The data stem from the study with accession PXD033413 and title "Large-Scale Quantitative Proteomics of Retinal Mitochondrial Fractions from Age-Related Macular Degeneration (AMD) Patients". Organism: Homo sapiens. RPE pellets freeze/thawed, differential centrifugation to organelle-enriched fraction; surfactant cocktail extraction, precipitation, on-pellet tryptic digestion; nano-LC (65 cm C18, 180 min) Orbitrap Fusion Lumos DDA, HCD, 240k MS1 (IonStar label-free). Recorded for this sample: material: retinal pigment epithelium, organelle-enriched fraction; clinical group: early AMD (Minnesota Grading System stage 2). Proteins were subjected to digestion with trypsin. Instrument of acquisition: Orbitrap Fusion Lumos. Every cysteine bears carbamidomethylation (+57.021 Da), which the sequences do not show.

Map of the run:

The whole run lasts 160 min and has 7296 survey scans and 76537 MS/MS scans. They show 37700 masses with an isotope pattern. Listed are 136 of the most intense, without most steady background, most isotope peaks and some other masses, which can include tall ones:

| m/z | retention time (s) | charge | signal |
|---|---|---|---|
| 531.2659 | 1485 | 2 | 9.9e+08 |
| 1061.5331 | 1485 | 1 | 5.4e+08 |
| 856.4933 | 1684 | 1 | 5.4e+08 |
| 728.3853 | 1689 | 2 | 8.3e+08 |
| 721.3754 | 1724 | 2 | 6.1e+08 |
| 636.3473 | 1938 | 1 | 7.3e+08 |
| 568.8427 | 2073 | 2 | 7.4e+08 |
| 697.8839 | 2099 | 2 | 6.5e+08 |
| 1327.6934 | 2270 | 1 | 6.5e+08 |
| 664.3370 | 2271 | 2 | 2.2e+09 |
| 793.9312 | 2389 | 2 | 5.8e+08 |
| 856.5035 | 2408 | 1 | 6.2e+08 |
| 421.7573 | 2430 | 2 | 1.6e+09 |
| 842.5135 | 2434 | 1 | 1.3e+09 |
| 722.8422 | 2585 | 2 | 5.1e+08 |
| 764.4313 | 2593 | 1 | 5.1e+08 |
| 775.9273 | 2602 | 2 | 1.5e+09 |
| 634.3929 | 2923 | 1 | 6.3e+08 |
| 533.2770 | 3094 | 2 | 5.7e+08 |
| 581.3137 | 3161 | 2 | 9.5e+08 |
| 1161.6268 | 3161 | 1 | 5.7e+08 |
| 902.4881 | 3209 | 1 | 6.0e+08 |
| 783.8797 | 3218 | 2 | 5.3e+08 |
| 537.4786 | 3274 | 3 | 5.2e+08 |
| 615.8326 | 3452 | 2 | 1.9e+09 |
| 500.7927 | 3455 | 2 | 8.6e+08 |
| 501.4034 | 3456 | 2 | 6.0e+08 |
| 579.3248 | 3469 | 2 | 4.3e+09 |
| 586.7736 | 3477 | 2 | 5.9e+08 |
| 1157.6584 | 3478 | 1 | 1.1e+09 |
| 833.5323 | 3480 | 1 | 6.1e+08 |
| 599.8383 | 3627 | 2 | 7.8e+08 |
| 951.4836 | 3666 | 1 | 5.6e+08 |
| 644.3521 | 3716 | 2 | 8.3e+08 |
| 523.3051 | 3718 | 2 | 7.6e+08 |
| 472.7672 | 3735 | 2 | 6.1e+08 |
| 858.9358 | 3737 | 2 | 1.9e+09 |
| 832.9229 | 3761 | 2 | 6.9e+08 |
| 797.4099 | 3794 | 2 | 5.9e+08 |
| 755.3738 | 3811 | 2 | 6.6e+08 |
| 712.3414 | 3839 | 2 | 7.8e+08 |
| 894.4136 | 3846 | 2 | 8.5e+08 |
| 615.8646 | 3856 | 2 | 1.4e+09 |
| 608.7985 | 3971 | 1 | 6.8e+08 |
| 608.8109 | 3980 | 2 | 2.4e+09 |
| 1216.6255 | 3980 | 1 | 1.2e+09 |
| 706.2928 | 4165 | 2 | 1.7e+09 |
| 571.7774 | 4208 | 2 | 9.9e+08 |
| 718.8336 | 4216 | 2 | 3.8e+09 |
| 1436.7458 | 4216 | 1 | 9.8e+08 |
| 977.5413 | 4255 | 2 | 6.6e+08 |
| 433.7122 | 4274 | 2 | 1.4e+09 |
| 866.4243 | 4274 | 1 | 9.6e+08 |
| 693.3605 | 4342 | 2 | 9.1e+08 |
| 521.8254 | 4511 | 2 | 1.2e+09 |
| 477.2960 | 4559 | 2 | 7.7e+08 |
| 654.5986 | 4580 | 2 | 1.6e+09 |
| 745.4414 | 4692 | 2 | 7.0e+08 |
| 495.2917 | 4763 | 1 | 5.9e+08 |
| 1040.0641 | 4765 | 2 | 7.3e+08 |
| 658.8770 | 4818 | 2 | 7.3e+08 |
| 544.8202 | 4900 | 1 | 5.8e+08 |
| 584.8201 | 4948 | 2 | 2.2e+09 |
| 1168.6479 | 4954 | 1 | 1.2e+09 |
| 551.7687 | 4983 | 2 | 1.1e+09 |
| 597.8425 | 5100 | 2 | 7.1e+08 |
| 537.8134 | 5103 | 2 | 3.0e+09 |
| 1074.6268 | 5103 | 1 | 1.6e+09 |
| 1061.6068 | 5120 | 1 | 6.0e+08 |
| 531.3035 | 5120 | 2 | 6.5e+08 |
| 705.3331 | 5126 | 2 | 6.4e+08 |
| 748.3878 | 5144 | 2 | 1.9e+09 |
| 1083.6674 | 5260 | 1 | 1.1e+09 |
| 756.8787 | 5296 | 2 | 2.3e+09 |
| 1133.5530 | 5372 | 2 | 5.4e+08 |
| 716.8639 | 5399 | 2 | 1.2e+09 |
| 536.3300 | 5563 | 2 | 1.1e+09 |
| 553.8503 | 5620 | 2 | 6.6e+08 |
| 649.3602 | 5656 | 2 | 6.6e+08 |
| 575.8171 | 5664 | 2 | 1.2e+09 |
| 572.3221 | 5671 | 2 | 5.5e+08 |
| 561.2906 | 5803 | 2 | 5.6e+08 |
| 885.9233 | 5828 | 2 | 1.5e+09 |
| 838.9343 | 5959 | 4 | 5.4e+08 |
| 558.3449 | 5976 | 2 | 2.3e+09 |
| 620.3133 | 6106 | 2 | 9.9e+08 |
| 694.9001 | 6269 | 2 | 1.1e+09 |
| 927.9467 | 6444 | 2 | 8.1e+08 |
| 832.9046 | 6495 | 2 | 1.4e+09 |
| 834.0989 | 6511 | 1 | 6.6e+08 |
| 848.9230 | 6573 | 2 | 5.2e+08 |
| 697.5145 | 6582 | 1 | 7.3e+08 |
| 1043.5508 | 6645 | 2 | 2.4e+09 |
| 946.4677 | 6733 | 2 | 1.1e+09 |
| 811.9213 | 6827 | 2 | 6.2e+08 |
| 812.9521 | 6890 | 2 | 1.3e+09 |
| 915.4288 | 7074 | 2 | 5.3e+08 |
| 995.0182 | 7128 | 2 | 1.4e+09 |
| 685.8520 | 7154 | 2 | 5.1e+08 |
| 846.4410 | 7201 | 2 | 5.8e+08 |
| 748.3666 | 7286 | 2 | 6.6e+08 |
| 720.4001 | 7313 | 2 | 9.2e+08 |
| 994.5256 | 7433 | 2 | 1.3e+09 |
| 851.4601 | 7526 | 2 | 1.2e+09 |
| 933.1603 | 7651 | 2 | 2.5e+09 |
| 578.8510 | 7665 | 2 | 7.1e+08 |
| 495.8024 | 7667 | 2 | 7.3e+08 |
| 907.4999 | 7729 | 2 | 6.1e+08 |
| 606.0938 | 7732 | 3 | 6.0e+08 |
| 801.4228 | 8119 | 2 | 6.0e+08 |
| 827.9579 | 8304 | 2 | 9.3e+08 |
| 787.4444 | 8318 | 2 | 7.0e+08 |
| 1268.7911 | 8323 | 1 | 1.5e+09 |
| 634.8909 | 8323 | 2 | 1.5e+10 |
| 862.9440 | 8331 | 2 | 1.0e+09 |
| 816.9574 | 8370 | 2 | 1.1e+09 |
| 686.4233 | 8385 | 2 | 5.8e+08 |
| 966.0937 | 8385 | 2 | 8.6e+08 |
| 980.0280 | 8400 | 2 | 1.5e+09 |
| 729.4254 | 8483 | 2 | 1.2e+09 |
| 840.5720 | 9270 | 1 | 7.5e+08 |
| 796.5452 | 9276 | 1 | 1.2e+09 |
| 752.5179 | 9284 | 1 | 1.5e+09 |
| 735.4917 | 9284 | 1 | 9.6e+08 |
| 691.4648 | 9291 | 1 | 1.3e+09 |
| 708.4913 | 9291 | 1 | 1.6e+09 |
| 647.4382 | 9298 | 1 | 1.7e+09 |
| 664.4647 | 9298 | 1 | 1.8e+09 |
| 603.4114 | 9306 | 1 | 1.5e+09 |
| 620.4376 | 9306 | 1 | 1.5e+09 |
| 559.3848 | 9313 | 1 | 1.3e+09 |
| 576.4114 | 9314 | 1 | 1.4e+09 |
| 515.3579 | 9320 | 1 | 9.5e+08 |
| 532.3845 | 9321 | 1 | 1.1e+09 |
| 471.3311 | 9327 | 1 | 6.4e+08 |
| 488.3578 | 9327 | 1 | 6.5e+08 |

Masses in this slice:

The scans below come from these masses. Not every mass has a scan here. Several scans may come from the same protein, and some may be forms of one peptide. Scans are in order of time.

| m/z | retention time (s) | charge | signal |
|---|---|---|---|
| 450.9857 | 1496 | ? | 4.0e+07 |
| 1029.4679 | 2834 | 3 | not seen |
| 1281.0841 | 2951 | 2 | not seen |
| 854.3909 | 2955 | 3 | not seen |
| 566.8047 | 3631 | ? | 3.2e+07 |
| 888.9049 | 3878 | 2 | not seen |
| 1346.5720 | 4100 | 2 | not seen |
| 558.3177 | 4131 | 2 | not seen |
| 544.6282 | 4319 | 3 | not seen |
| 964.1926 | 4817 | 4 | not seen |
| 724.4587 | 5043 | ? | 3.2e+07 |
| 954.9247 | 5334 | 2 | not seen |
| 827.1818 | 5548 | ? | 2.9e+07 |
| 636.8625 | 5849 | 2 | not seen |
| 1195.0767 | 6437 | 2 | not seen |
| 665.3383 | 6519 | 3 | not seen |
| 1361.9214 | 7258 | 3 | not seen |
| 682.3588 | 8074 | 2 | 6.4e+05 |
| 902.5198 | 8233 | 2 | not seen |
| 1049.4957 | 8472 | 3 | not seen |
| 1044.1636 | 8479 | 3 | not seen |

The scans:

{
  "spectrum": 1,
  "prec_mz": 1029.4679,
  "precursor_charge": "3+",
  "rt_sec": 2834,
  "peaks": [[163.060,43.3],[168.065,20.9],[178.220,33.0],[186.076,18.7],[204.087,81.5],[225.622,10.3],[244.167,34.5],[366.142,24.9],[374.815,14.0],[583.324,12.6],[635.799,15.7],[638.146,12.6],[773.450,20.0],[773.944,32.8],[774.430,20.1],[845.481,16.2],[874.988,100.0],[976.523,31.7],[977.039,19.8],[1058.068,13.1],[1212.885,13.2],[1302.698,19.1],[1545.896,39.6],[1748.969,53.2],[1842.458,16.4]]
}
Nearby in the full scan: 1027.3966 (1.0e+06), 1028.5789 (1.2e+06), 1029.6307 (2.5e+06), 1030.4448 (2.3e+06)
Call: KN[Glycan:HexNAc2Hex7]LTLMATTSQLPK, probability 90%
Protein: Lysosomal acid phosphatase (ACP2, P11117)
Explained peaks: 168.07 [HexNAc-2H2O oxonium]; 186.08 [HexNAc-H2O oxonium]; 204.09 [HexNAc oxonium]; 244.17 [y2]; 366.14 [HexHexNAc oxonium]; 773.45 [Y0++]; 774.43 [y7]; 845.48 [y8]; 874.99 [Y1++]; 976.52 [y9]; 1302.70 [b12]; 1545.90 [Y0]; 1748.97 [Y1]

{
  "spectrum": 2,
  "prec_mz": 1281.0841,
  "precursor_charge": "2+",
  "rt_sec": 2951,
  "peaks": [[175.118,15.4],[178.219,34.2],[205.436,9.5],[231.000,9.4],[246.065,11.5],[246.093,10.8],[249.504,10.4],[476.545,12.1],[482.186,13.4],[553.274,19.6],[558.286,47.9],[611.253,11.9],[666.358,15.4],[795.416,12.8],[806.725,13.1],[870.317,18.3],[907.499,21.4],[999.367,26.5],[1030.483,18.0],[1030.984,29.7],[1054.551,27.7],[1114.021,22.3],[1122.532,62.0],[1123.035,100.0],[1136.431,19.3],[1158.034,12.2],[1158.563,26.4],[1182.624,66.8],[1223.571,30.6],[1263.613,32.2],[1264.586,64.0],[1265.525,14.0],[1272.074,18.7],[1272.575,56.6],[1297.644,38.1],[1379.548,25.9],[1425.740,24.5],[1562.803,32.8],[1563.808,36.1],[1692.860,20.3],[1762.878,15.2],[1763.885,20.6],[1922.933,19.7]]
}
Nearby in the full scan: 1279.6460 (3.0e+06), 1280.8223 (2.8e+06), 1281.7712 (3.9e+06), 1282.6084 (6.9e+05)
Call: DMAPSHCAEHKDQFLQLSQYR, probability 99%
Protein: GDH/6PGL endoplasmic bifunctional protein (H6PD, O95479)
Explained peaks: 175.12 [y1]; 553.27 [y4]; 666.36 [y5]; 870.32 [b8]; 907.50 [y7]; 999.37 [b9]; 1030.48 [y16++]; 1030.98 [y16++ M+1]; 1054.55 [y8]; 1114.02 [y18-NH3++]; 1122.53 [y18++]; 1123.04 [y18++ M+1]; 1136.43 [b10]; 1158.03 [y19++]; 1182.62 [y9]; 1223.57 [y20++]; 1272.07 [precursor-H2O++]; 1272.58 [precursor-NH3++]; 1297.64 [y10]; 1379.55 [b12]; 1425.74 [y11]; 1562.80 [y12]; 1563.81 [y12 M+1]; 1762.88 [y14]; 1763.89 [y14 M+1]; 1922.93 [y15]

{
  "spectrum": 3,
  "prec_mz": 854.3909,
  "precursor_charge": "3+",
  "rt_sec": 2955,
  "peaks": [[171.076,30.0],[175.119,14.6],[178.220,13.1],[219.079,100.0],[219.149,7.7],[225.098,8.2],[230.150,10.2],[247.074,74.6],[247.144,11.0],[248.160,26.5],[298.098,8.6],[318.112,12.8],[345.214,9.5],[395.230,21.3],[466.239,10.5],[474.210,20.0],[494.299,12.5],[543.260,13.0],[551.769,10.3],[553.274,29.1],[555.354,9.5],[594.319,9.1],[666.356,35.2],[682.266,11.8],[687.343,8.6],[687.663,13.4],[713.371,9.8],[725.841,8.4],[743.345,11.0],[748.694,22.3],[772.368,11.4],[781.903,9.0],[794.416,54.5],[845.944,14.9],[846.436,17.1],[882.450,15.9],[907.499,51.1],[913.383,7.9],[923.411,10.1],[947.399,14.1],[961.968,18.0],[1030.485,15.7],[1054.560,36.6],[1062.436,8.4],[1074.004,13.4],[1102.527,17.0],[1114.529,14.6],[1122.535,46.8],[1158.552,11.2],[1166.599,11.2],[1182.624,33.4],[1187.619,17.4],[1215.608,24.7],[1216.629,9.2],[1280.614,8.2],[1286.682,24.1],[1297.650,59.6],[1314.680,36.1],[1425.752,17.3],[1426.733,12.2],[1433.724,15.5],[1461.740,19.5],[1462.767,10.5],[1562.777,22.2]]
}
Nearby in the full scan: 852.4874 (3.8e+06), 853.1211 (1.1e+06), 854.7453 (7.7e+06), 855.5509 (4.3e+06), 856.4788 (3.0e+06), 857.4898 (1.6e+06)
The same neutral mass as scan 2, in a different charge state and at about the same time. Shared peaks include scan 2's y5, y7, y8, y9, y10, y11, y16++ and y18++.
Call: DMAPSHCAEHKDQFLQLSQYR, probability 99%
Protein: GDH/6PGL endoplasmic bifunctional protein (H6PD, O95479)
Explained peaks: 175.12 [y1]; 219.08 [a2]; 225.10 [int SH]; 247.07 [b2]; 298.10 [int HC]; 318.11 [b3]; 466.24 [y3]; 553.27 [y4]; 666.36 [y5]; 713.37 [y11++]; 748.69 [y18+++]; 772.37 [y19+++]; 781.90 [y12++]; 794.42 [y6]; 846.44 [y13++]; 907.50 [y7]; 961.97 [y15++]; 1030.49 [y16++]; 1054.56 [y8]; 1074.00 [y17++]; 1122.54 [y18++]; 1182.62 [y9]; 1280.61 [y10-NH3]; 1297.65 [y10]; 1425.75 [y11]
Likely also present: VFEGNRPTNSIVFTK/2 at m/z 854.95, with 247.14 [b2]; 248.16 [y2]; 395.23 [y3]; 494.30 [y4]; 1102.53 [b10]; 1215.61 [b11]; 1314.68 [b12]; 1461.74 [b13]; 1462.77 [y13]

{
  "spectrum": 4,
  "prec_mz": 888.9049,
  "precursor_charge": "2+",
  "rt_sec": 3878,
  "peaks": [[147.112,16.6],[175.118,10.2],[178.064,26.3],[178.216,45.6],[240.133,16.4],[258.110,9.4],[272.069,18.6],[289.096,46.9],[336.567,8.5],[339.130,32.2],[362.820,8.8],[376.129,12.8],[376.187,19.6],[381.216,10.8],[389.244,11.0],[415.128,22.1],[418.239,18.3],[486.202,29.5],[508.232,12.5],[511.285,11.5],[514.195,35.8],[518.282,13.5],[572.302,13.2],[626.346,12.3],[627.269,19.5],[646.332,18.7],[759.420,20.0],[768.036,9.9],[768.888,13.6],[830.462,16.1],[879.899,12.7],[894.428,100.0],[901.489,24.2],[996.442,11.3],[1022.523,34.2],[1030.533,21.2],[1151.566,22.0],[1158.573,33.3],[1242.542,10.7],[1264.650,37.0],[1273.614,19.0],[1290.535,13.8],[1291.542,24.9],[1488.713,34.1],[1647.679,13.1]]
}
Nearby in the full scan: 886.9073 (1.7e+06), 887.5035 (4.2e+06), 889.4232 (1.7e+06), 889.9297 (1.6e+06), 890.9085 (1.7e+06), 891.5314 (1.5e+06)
Call: CQSQDGAEAALQEIEK, probability 99%
Protein: Guanine nucleotide exchange factor DBS (MCF2L, O15068)
Explained peaks: 147.11 [y1]; 258.11 [int GAE]; 272.07 [b2-NH3]; 289.10 [b2]; 376.13 [b3]; 389.24 [y3]; 518.28 [y4]; 646.33 [y5]; 759.42 [y6]; 830.46 [y7]; 879.90 [precursor-H2O++]; 901.49 [y8]; 1030.53 [y9]; 1273.61 [y12]; 1488.71 [y14]

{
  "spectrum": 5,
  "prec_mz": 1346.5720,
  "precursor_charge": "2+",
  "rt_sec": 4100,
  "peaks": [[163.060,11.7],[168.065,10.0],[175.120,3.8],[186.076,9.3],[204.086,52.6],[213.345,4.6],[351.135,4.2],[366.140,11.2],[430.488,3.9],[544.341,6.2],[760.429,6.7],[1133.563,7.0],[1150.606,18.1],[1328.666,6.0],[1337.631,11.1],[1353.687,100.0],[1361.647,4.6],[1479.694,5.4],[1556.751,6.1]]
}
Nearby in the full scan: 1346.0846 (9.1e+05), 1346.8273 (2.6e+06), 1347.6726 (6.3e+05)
Call: YN[Glycan:HexNAc2Hex7]LSEVLQGK isolated at M+1, probability 90%
Protein: Isoform 3 of Aspartyl/asparaginyl beta-hydroxylase (ASPH, Q12797-3) (or a close relative)
Explained peaks: 168.07 [HexNAc-2H2O oxonium]; 186.08 [HexNAc-H2O oxonium]; 204.09 [HexNAc oxonium]; 366.14 [HexHexNAc oxonium]; 544.34 [y5]; 760.43 [y7]; 1150.61 [Y0]; 1353.69 [Y1]; 1556.75 [Y2]

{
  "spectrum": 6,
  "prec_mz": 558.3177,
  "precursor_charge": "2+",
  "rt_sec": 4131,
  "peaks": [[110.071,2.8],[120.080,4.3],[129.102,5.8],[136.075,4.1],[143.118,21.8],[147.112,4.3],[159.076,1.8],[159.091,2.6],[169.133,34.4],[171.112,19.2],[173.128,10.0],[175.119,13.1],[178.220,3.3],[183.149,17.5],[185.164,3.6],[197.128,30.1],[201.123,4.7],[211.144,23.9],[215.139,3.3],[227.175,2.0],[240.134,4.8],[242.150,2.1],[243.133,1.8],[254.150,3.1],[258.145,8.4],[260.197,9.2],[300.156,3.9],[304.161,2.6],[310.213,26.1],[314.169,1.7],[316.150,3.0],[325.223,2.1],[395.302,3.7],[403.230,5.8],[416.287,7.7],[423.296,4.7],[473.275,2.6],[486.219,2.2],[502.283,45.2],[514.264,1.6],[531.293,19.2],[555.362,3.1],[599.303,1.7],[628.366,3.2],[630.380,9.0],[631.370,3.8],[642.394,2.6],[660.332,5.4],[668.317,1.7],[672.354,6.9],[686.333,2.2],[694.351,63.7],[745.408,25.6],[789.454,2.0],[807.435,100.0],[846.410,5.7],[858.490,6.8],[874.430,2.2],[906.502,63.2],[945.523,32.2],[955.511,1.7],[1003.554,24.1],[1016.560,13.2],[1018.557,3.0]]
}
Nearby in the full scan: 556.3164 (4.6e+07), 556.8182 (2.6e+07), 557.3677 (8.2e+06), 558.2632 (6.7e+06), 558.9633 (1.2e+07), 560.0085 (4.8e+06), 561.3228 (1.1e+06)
Call: VASLDVDGVIK, probability 99%
Protein: WD repeat-containing protein 91 (WDR91, A4D1P6)
Explained peaks: 129.10 [y1-H2O]; 143.12 [a2]; 147.11 [y1]; 171.11 [b2]; 240.13 [b3-H2O]; 258.15 [b3]; 260.20 [y2]; 316.15 [int SLD]; 416.29 [y4]; 630.38 [y6]; 745.41 [y7]; 858.49 [y8]; 945.52 [y9]; 1016.56 [y10]
Likely also present: LPVLYQVER/2 at m/z 558.82, with 175.12 [y1]; 211.14 [b2]; 304.16 [y2]; 310.21 [b3]; 403.23 [y3]; 423.30 [b4]; 694.35 [y5]; 807.44 [y6]; 906.50 [y7]; 1003.55 [y8]

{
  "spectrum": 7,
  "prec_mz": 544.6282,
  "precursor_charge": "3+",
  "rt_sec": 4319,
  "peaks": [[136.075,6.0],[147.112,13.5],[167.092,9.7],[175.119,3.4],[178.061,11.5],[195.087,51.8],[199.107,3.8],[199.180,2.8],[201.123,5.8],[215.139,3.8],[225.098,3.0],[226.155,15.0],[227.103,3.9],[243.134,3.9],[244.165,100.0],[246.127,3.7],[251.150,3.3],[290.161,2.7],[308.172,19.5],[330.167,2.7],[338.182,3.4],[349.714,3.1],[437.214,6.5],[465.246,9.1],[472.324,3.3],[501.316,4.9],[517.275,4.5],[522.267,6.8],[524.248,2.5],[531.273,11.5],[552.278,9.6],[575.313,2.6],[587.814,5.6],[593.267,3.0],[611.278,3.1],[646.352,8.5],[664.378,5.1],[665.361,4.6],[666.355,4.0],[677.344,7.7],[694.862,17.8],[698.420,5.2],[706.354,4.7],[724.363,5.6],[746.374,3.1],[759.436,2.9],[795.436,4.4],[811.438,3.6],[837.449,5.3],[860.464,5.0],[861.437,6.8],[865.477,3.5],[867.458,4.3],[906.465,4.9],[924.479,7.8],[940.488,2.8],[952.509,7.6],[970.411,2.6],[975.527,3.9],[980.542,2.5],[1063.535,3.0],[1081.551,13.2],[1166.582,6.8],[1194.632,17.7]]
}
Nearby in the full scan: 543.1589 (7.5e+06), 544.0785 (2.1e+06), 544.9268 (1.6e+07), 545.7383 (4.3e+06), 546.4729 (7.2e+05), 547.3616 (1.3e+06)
Call: GHLESSLLSHLVDPK, probability 99%
Protein: Galactosylgalactosylxylosylprotein 3-beta-glucuronosyltransferase 3 (B3GAT3, O94766)
Explained peaks: 147.11 [y1]; 167.09 [a2]; 195.09 [b2]; 201.12 [int SL]; 215.14 [int LE-CO]; 225.10 [int SH]; 226.16 [y2-H2O]; 243.13 [int LE]; 244.17 [y2]; 251.15 [int HL]; 290.16 [b3-H2O]; 308.17 [b3]; 330.17 [int LES]; 338.18 [int LSH]; 437.21 [b4]; 465.25 [int HLVD]; 522.27 [b10-H2O++]; 524.25 [b5]; 531.27 [b10++]; 587.81 [b11++]; 593.27 [b6-H2O]; 611.28 [b6]; 694.86 [b13++]; 706.35 [b7-H2O]; 724.36 [b7]; 795.44 [y7]; 837.45 [b8]; 906.47 [b9-H2O]; 924.48 [b9]
Likely also present: CLGHPEEFYNLVR/3 at m/z 545.26, with 175.12 [y1]; 501.32 [y4]; 664.38 [y5]; 940.49 [y7]; 970.41 [b8]; 1166.58 [y9]

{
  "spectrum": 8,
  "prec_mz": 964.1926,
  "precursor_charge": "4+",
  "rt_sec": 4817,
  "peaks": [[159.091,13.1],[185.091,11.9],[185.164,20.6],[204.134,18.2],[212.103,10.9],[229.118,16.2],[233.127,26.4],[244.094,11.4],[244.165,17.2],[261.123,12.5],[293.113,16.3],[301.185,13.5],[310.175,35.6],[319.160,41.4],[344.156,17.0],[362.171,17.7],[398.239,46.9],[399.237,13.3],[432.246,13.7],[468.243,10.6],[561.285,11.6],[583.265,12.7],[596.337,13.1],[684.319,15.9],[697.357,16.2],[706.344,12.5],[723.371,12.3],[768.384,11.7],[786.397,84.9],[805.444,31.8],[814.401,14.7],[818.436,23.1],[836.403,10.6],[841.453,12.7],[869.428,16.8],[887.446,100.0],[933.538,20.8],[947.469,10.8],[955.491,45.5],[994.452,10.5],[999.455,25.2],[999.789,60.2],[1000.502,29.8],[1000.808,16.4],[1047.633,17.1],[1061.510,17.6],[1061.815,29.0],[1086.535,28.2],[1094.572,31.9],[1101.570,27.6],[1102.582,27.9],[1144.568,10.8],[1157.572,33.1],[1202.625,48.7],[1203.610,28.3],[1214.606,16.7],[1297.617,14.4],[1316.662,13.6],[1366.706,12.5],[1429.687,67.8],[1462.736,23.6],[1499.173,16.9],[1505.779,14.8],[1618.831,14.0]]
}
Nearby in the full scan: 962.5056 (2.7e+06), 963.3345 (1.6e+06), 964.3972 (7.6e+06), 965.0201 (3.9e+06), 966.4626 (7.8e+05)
Call: VEDQSIWPSMDDDEEESGAKVDSPLPSDKAPTPPGK, probability 60%; else other, probability 40%
Protein: Transmembrane protein 115 (TMEM115, Q12893), if the peptide is right
Explained peaks: 159.09 [Imm-W]; 204.13 [y2]; 229.12 [b2]; 301.19 [y3]; 398.24 [y4]; 596.34 [y6]; 999.46 [y29+++]; 999.79 [y29+++ M+1]; 1094.57 [y11]

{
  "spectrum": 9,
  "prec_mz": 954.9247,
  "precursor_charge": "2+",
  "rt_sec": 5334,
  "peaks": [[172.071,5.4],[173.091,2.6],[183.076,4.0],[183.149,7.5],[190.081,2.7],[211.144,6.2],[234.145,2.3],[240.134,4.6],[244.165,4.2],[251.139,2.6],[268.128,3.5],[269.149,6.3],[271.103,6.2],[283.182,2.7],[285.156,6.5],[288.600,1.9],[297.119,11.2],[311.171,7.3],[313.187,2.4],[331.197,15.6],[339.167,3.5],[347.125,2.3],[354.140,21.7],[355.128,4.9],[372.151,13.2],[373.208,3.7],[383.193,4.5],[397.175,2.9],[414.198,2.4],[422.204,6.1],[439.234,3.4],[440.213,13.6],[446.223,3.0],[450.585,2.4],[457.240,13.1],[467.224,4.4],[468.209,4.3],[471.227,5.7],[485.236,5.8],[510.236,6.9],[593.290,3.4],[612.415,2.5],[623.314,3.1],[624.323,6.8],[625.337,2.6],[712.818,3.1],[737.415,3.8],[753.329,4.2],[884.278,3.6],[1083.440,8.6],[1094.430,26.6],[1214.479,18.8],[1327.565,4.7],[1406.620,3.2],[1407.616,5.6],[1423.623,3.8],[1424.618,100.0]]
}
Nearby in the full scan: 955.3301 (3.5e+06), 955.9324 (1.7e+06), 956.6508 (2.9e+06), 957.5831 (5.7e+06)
Call: EANGLPIMESNCFDPSK, probability 99%
Protein: NADH dehydrogenase [ubiquinone] 1 beta subcomplex subunit 11, mitochondrial (NDUFB11, Q9NX14)
Explained peaks: 172.07 [int NG]; 173.09 [a2]; 183.08 [b2-H2O]; 183.15 [int LP-CO]; 211.14 [int LP]; 234.15 [y2]; 285.16 [int NGL]; 297.12 [b3-H2O]; 313.19 [y3-H2O]; 331.20 [y3]; 354.14 [b4-H2O]; 355.13 [b4-NH3]; 372.15 [b4]; 446.22 [y4]; 457.24 [a5]; 467.22 [b5-H2O]; 468.21 [b5-NH3]; 471.23 [int PIME]; 485.24 [b5]; 593.29 [y5]; 712.82 [y12++]; 753.33 [y6]; 1083.44 [y9]; 1214.48 [y10]; 1327.57 [y11]; 1424.62 [y12]

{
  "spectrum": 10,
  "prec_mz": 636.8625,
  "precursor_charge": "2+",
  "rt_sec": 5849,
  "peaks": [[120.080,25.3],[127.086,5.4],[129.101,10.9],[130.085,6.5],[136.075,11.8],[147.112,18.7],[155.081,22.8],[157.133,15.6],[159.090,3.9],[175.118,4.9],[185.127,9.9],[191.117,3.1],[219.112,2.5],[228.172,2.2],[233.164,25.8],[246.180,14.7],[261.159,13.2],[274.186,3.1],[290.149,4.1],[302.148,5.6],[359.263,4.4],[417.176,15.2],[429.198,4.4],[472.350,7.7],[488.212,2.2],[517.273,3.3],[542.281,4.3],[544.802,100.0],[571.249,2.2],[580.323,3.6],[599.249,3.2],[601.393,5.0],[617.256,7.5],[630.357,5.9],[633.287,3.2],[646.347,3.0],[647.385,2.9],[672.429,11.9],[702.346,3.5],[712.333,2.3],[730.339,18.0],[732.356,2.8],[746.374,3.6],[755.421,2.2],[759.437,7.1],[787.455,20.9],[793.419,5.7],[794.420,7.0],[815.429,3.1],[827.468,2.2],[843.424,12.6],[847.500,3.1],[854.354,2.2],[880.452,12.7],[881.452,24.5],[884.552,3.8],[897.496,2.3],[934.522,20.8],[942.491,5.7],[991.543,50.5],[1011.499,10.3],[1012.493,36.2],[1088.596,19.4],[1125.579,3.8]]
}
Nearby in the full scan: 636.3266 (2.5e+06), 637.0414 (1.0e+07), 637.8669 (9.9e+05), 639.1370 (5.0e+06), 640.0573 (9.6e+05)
Call: LAPGFDAELIVK, probability 99%
Protein: Peptidyl-prolyl cis-trans isomerase FKBP9 (FKBP9, O95302) (or a close relative)
Explained peaks: 120.08 [Imm-F]; 127.09 [int PG-CO]; 129.10 [y1-H2O]; 130.09 [y1-NH3]; 147.11 [y1]; 155.08 [int PG]; 157.13 [a2]; 185.13 [b2]; 228.17 [y2-H2O]; 246.18 [y2]; 302.15 [int PGF]; 359.26 [y3]; 417.18 [int PGFD]; 429.20 [int DAEL]; 472.35 [y4]; 488.21 [int PGFDA]; 544.80 [y10++]; 580.32 [y11++]; 601.39 [y5]; 617.26 [int PGFDAE]; 672.43 [y6]; 787.46 [y7]; 934.52 [y8]; 991.54 [y9]; 1088.60 [y10]
Likely also present: FLMSYLNEVR/2 at m/z 636.32, with 175.12 [y1]; 261.16 [b2]; 274.19 [y2]; 517.27 [y4]; 630.36 [y5]; 793.42 [y6]; 880.45 [y7]

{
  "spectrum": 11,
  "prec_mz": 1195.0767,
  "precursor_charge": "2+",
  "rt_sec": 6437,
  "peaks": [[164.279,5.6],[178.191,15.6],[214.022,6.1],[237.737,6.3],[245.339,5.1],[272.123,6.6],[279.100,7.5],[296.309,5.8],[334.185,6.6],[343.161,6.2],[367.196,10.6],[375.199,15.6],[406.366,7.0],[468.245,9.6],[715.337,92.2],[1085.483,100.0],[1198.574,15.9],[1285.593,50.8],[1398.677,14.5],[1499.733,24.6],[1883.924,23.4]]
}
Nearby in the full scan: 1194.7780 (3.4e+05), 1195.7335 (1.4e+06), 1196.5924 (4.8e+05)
Call: YDVGAPSSITISLPGTDPQDAER, probability 90%
Protein: Transmembrane protein 115 (TMEM115, Q12893)
Explained peaks: 272.12 [int DVG]; 279.10 [b2]; 343.16 [int DVGA]; 375.20 [y3]; 715.34 [y6]; 1085.48 [y10]; 1198.57 [y11]; 1285.59 [y12]; 1398.68 [y13]; 1499.73 [y14]; 1883.92 [y18]

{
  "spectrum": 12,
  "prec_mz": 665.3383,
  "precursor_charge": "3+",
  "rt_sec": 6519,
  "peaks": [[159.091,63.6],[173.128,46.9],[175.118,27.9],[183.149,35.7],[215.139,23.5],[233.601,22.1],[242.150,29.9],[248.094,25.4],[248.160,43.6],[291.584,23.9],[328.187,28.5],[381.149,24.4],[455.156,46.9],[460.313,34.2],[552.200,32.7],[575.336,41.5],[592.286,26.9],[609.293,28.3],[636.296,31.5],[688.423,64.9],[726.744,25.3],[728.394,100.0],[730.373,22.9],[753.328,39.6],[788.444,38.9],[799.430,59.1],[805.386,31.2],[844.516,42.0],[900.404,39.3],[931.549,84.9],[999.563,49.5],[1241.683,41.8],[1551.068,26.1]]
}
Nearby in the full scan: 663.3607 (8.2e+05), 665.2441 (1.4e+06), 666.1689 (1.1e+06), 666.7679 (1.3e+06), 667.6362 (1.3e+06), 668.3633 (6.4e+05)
Call: LQDQHMFYSGVIDVITK, probability 99%
Protein: Solute carrier family 25 member 32 (SLC25A32, Q9H2D1)
Explained peaks: 242.15 [b2]; 248.16 [y2]; 328.19 [int VID]; 381.15 [int DQH]; 460.31 [y4]; 575.34 [y5]; 688.42 [y6]; 753.33 [b6]; 844.52 [y8]; 900.40 [b7]; 931.55 [y9]; 1241.68 [y11]

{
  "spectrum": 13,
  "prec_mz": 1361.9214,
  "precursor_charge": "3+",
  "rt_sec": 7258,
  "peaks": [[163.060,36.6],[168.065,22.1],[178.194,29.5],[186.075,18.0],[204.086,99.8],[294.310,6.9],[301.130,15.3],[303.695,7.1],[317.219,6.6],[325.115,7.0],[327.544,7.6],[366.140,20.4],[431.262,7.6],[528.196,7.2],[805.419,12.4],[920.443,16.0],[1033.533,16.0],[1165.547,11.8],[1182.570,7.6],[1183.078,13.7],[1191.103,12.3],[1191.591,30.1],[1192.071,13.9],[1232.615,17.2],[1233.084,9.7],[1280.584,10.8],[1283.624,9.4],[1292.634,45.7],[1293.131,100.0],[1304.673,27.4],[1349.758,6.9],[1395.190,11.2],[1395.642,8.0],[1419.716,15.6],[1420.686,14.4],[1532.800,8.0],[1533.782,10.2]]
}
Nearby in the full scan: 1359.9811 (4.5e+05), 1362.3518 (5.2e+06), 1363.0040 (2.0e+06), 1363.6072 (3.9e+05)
Call: YHYN[Glycan:HexNAc2Hex8]ASLLDGTLLDSTWNLGK, probability 90%
Protein: Peptidyl-prolyl cis-trans isomerase FKBP9 (FKBP9, O95302)
Explained peaks: 168.07 [HexNAc-2H2O oxonium]; 186.08 [HexNAc-H2O oxonium]; 204.09 [HexNAc oxonium]; 301.13 [b2]; 317.22 [y3]; 366.14 [HexHexNAc oxonium]; 431.26 [y4]; 528.20 [Hex2HexNAc oxonium]; 805.42 [y7]; 920.44 [y8]; 1033.53 [y9]; 1191.10 [Y0++]; 1292.63 [Y1++]; 1293.13 [Y1++ M+1]; 1304.67 [y12]; 1419.72 [y13]; 1532.80 [y14]

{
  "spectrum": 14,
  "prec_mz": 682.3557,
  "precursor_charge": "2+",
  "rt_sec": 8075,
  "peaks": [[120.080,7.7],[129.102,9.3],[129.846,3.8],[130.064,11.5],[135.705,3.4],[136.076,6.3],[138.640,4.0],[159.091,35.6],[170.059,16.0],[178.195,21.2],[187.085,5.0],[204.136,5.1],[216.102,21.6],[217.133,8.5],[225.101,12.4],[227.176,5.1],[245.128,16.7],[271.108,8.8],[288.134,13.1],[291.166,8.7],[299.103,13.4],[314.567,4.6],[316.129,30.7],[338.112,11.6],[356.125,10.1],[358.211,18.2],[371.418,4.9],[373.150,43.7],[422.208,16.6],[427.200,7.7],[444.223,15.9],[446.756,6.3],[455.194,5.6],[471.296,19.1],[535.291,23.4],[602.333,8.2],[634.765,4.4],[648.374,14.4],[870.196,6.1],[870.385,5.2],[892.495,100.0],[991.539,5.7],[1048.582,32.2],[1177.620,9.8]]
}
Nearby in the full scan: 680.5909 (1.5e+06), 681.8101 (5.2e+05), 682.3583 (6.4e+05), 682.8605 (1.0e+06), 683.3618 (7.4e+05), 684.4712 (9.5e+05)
Call: WEGVPFILMSGK, probability 99%
Protein: GDH/6PGL endoplasmic bifunctional protein (H6PD, O95479)
Explained peaks: 120.08 [Imm-F]; 129.10 [y1-H2O]; 159.09 [Imm-W]; 204.14 [y2]; 217.13 [int PF-CO]; 227.18 [int IL]; 245.13 [int PF]; 288.13 [a2]; 291.17 [y3]; 316.13 [b2]; 358.21 [int PFI]; 373.15 [b3]; 422.21 [y4]; 446.76 [y8++]; 471.30 [int PFIL]; 535.29 [y5]; 602.33 [int PFILM]; 648.37 [y6]; 892.50 [y8]; 1048.58 [y10]; 1177.62 [y11]

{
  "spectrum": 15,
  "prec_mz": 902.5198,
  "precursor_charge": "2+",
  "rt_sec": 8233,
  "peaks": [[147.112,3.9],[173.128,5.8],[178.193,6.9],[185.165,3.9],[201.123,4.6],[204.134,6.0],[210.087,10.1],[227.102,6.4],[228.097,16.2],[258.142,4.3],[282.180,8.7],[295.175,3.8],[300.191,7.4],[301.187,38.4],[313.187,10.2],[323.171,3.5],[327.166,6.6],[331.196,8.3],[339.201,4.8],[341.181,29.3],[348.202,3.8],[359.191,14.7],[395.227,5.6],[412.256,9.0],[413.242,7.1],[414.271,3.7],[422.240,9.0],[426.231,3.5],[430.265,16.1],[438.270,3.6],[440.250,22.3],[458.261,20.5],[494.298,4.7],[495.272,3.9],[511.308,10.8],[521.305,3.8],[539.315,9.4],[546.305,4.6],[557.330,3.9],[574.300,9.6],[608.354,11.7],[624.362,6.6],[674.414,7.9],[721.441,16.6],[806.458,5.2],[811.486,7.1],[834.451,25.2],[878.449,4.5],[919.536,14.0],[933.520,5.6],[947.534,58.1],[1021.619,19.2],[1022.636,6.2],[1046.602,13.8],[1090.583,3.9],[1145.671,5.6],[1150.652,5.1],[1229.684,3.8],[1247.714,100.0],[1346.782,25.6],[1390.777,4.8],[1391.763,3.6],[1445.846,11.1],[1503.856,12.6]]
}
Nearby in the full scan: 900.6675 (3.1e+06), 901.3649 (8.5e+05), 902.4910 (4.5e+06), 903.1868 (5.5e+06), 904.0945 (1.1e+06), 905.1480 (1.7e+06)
Call: GTSIVVPEPLHFLLPGK, probability 99%
Protein: Ufm1-specific protease 2 (UFSP2, Q9NUQ7)
Explained peaks: 147.11 [y1]; 173.13 [int SI-CO]; 201.12 [int SI]; 204.13 [y2]; 227.10 [int PE]; 228.10 [b3-H2O]; 282.18 [int SIV-H2O]; 300.19 [int SIV]; 301.19 [y3]; 331.20 [a4]; 341.18 [b4-H2O]; 348.20 [int PLH]; 359.19 [b4]; 414.27 [y4]; 430.27 [a5]; 440.25 [b5-H2O]; 458.26 [b5]; 495.27 [int PLHF]; 511.31 [y9++]; 539.32 [b6-H2O]; 557.33 [b6]; 574.30 [int PEPLH]; 608.35 [int PLHFL]; 624.36 [y11++]; 674.41 [y6]; 721.44 [int PLHFLL]; 811.49 [y7]; 1021.62 [y9]; 1150.65 [y10]; 1247.71 [y11]; 1346.78 [y12]; 1390.78 [b13]; 1445.85 [y13]; 1503.86 [b14]

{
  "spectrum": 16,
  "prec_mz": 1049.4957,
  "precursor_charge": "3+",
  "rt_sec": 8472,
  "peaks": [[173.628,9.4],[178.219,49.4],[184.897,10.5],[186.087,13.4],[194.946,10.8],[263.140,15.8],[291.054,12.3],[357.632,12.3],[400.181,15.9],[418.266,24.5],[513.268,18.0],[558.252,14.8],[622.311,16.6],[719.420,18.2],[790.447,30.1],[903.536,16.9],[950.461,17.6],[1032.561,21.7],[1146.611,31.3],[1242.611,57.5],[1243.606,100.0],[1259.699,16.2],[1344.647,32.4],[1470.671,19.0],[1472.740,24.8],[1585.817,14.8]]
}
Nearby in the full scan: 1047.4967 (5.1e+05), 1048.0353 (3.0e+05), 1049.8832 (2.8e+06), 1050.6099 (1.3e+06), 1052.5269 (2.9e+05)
Call: GQDM[Oxidation]ETEAHQNKLEEMINELAVAMTAVK, probability 60%; else GQDMETEAHQNKLEEM[Oxidation]INELAVAMTAVK, probability 30%
The doubt is over which residue is modified.
Protein: Transmembrane emp24 domain-containing protein 2 (TMED2, Q15363)
Explained peaks, taking the likeliest candidate: 186.09 [b2]; 418.27 [y4]; 719.42 [y7]; 790.45 [y8]; 903.54 [y9]; 1032.56 [y10]; 1146.61 [y11]; 1259.70 [y12]

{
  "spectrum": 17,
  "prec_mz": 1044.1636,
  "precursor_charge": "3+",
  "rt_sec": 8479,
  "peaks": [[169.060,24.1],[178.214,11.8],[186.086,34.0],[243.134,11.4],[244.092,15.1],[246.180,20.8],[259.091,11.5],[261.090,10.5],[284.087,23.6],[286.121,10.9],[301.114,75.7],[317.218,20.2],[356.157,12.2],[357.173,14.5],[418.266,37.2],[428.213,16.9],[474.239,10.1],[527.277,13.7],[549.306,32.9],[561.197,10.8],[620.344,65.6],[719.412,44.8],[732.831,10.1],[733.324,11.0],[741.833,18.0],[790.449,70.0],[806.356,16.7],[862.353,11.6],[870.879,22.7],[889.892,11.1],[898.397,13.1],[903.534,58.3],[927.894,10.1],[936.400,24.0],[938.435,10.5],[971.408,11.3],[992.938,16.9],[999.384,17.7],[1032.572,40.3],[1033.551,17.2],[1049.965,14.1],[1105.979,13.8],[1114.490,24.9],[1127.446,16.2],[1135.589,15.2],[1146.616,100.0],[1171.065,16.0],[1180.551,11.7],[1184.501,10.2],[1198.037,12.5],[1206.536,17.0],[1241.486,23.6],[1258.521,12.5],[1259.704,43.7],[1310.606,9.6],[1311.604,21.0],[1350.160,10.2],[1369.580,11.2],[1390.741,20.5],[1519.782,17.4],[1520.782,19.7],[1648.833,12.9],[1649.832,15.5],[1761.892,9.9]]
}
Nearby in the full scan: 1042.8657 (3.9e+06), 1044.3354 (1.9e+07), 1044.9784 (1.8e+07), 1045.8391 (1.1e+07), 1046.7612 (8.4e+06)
Call: GQDMETEAHQNKLEEMINELAVAMTAVK, probability 99%
Protein: Transmembrane emp24 domain-containing protein 2 (TMED2, Q15363)
Explained peaks: 169.06 [b2-NH3]; 186.09 [b2]; 243.13 [int LE]; 244.09 [int QD]; 246.18 [y2]; 259.09 [int EE]; 261.09 [int ME]; 284.09 [b3-NH3]; 301.11 [b3]; 317.22 [y3]; 418.27 [y4]; 428.21 [int NELA]; 549.31 [y5]; 561.20 [b5]; 620.34 [y6]; 719.41 [y7]; 732.83 [b13-H2O++]; 733.32 [b13-NH3++]; 741.83 [b13++]; 790.45 [y8]; 806.36 [b14++]; 870.88 [b15++]; 903.53 [y9]; 936.40 [b16++]; 992.94 [b17++]; 999.38 [b9]; 1032.57 [y10]; 1049.97 [b18++]; 1105.98 [b19-NH3++]; 1114.49 [b19++]; 1127.45 [b10]; 1146.62 [y11]; 1198.04 [b21-NH3++]; 1206.54 [b21++]; 1241.49 [b11]; 1259.70 [y12]; 1350.16 [y24++]; 1369.58 [b12]; 1390.74 [y13]; 1519.78 [y14]; 1520.78 [y14 M+1]; 1648.83 [y15]; 1649.83 [y15 M+1]

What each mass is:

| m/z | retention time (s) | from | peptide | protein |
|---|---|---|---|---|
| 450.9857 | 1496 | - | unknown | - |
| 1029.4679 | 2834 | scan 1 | KN[Glycan:HexNAc2Hex7]LTLMATTSQLPK | ACP2 |
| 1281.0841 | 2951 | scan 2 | DMAPSHCAEHKDQFLQLSQYR | H6PD |
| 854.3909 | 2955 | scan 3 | DMAPSHCAEHKDQFLQLSQYR | H6PD |
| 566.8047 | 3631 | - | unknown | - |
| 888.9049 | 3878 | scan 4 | CQSQDGAEAALQEIEK | MCF2L |
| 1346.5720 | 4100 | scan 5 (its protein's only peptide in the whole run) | YN[Glycan:HexNAc2Hex7]LSEVLQGK isolated at M+1 | ASPH (or a close relative) (rests on one peptide) |
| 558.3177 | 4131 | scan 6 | VASLDVDGVIK | WDR91 |
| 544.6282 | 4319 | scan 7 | GHLESSLLSHLVDPK | B3GAT3 |
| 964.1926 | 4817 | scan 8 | VEDQSIWPSMDDDEEESGAKVDSPLPSDKAPTPPGK (uncertain) | TMEM115, if the peptide is right |
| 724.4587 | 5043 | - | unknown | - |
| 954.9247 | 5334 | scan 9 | EANGLPIMESNCFDPSK | NDUFB11 |
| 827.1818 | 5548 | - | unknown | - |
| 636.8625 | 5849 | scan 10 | LAPGFDAELIVK | FKBP9 (or a close relative) |
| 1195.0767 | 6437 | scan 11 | YDVGAPSSITISLPGTDPQDAER | TMEM115 |
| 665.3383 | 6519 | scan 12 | LQDQHMFYSGVIDVITK | SLC25A32 |
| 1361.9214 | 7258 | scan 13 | YHYN[Glycan:HexNAc2Hex8]ASLLDGTLLDSTWNLGK | FKBP9 |
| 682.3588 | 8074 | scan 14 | WEGVPFILMSGK | H6PD |
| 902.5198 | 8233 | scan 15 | GTSIVVPEPLHFLLPGK | UFSP2 |
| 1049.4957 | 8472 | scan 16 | GQDM[Oxidation]ETEAHQNKLEEMINELAVAMTAVK (site uncertain) | TMED2 |
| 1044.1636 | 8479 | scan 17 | GQDMETEAHQNKLEEMINELAVAMTAVK | TMED2 |

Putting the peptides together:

- Scans 2, 3 and 14: 2 peptides of GDH/6PGL endoplasmic bifunctional protein (H6PD, O95479). These scans cover residues 89-109 and 349-360 of its 791 residues.
- Scans 10 and 13: 2 peptides of Peptidyl-prolyl cis-trans isomerase FKBP9 (FKBP9, O95302). These scans cover residues 394-414 and 528-539 of its 570 residues. 1 of the peptides could also come from a close relative.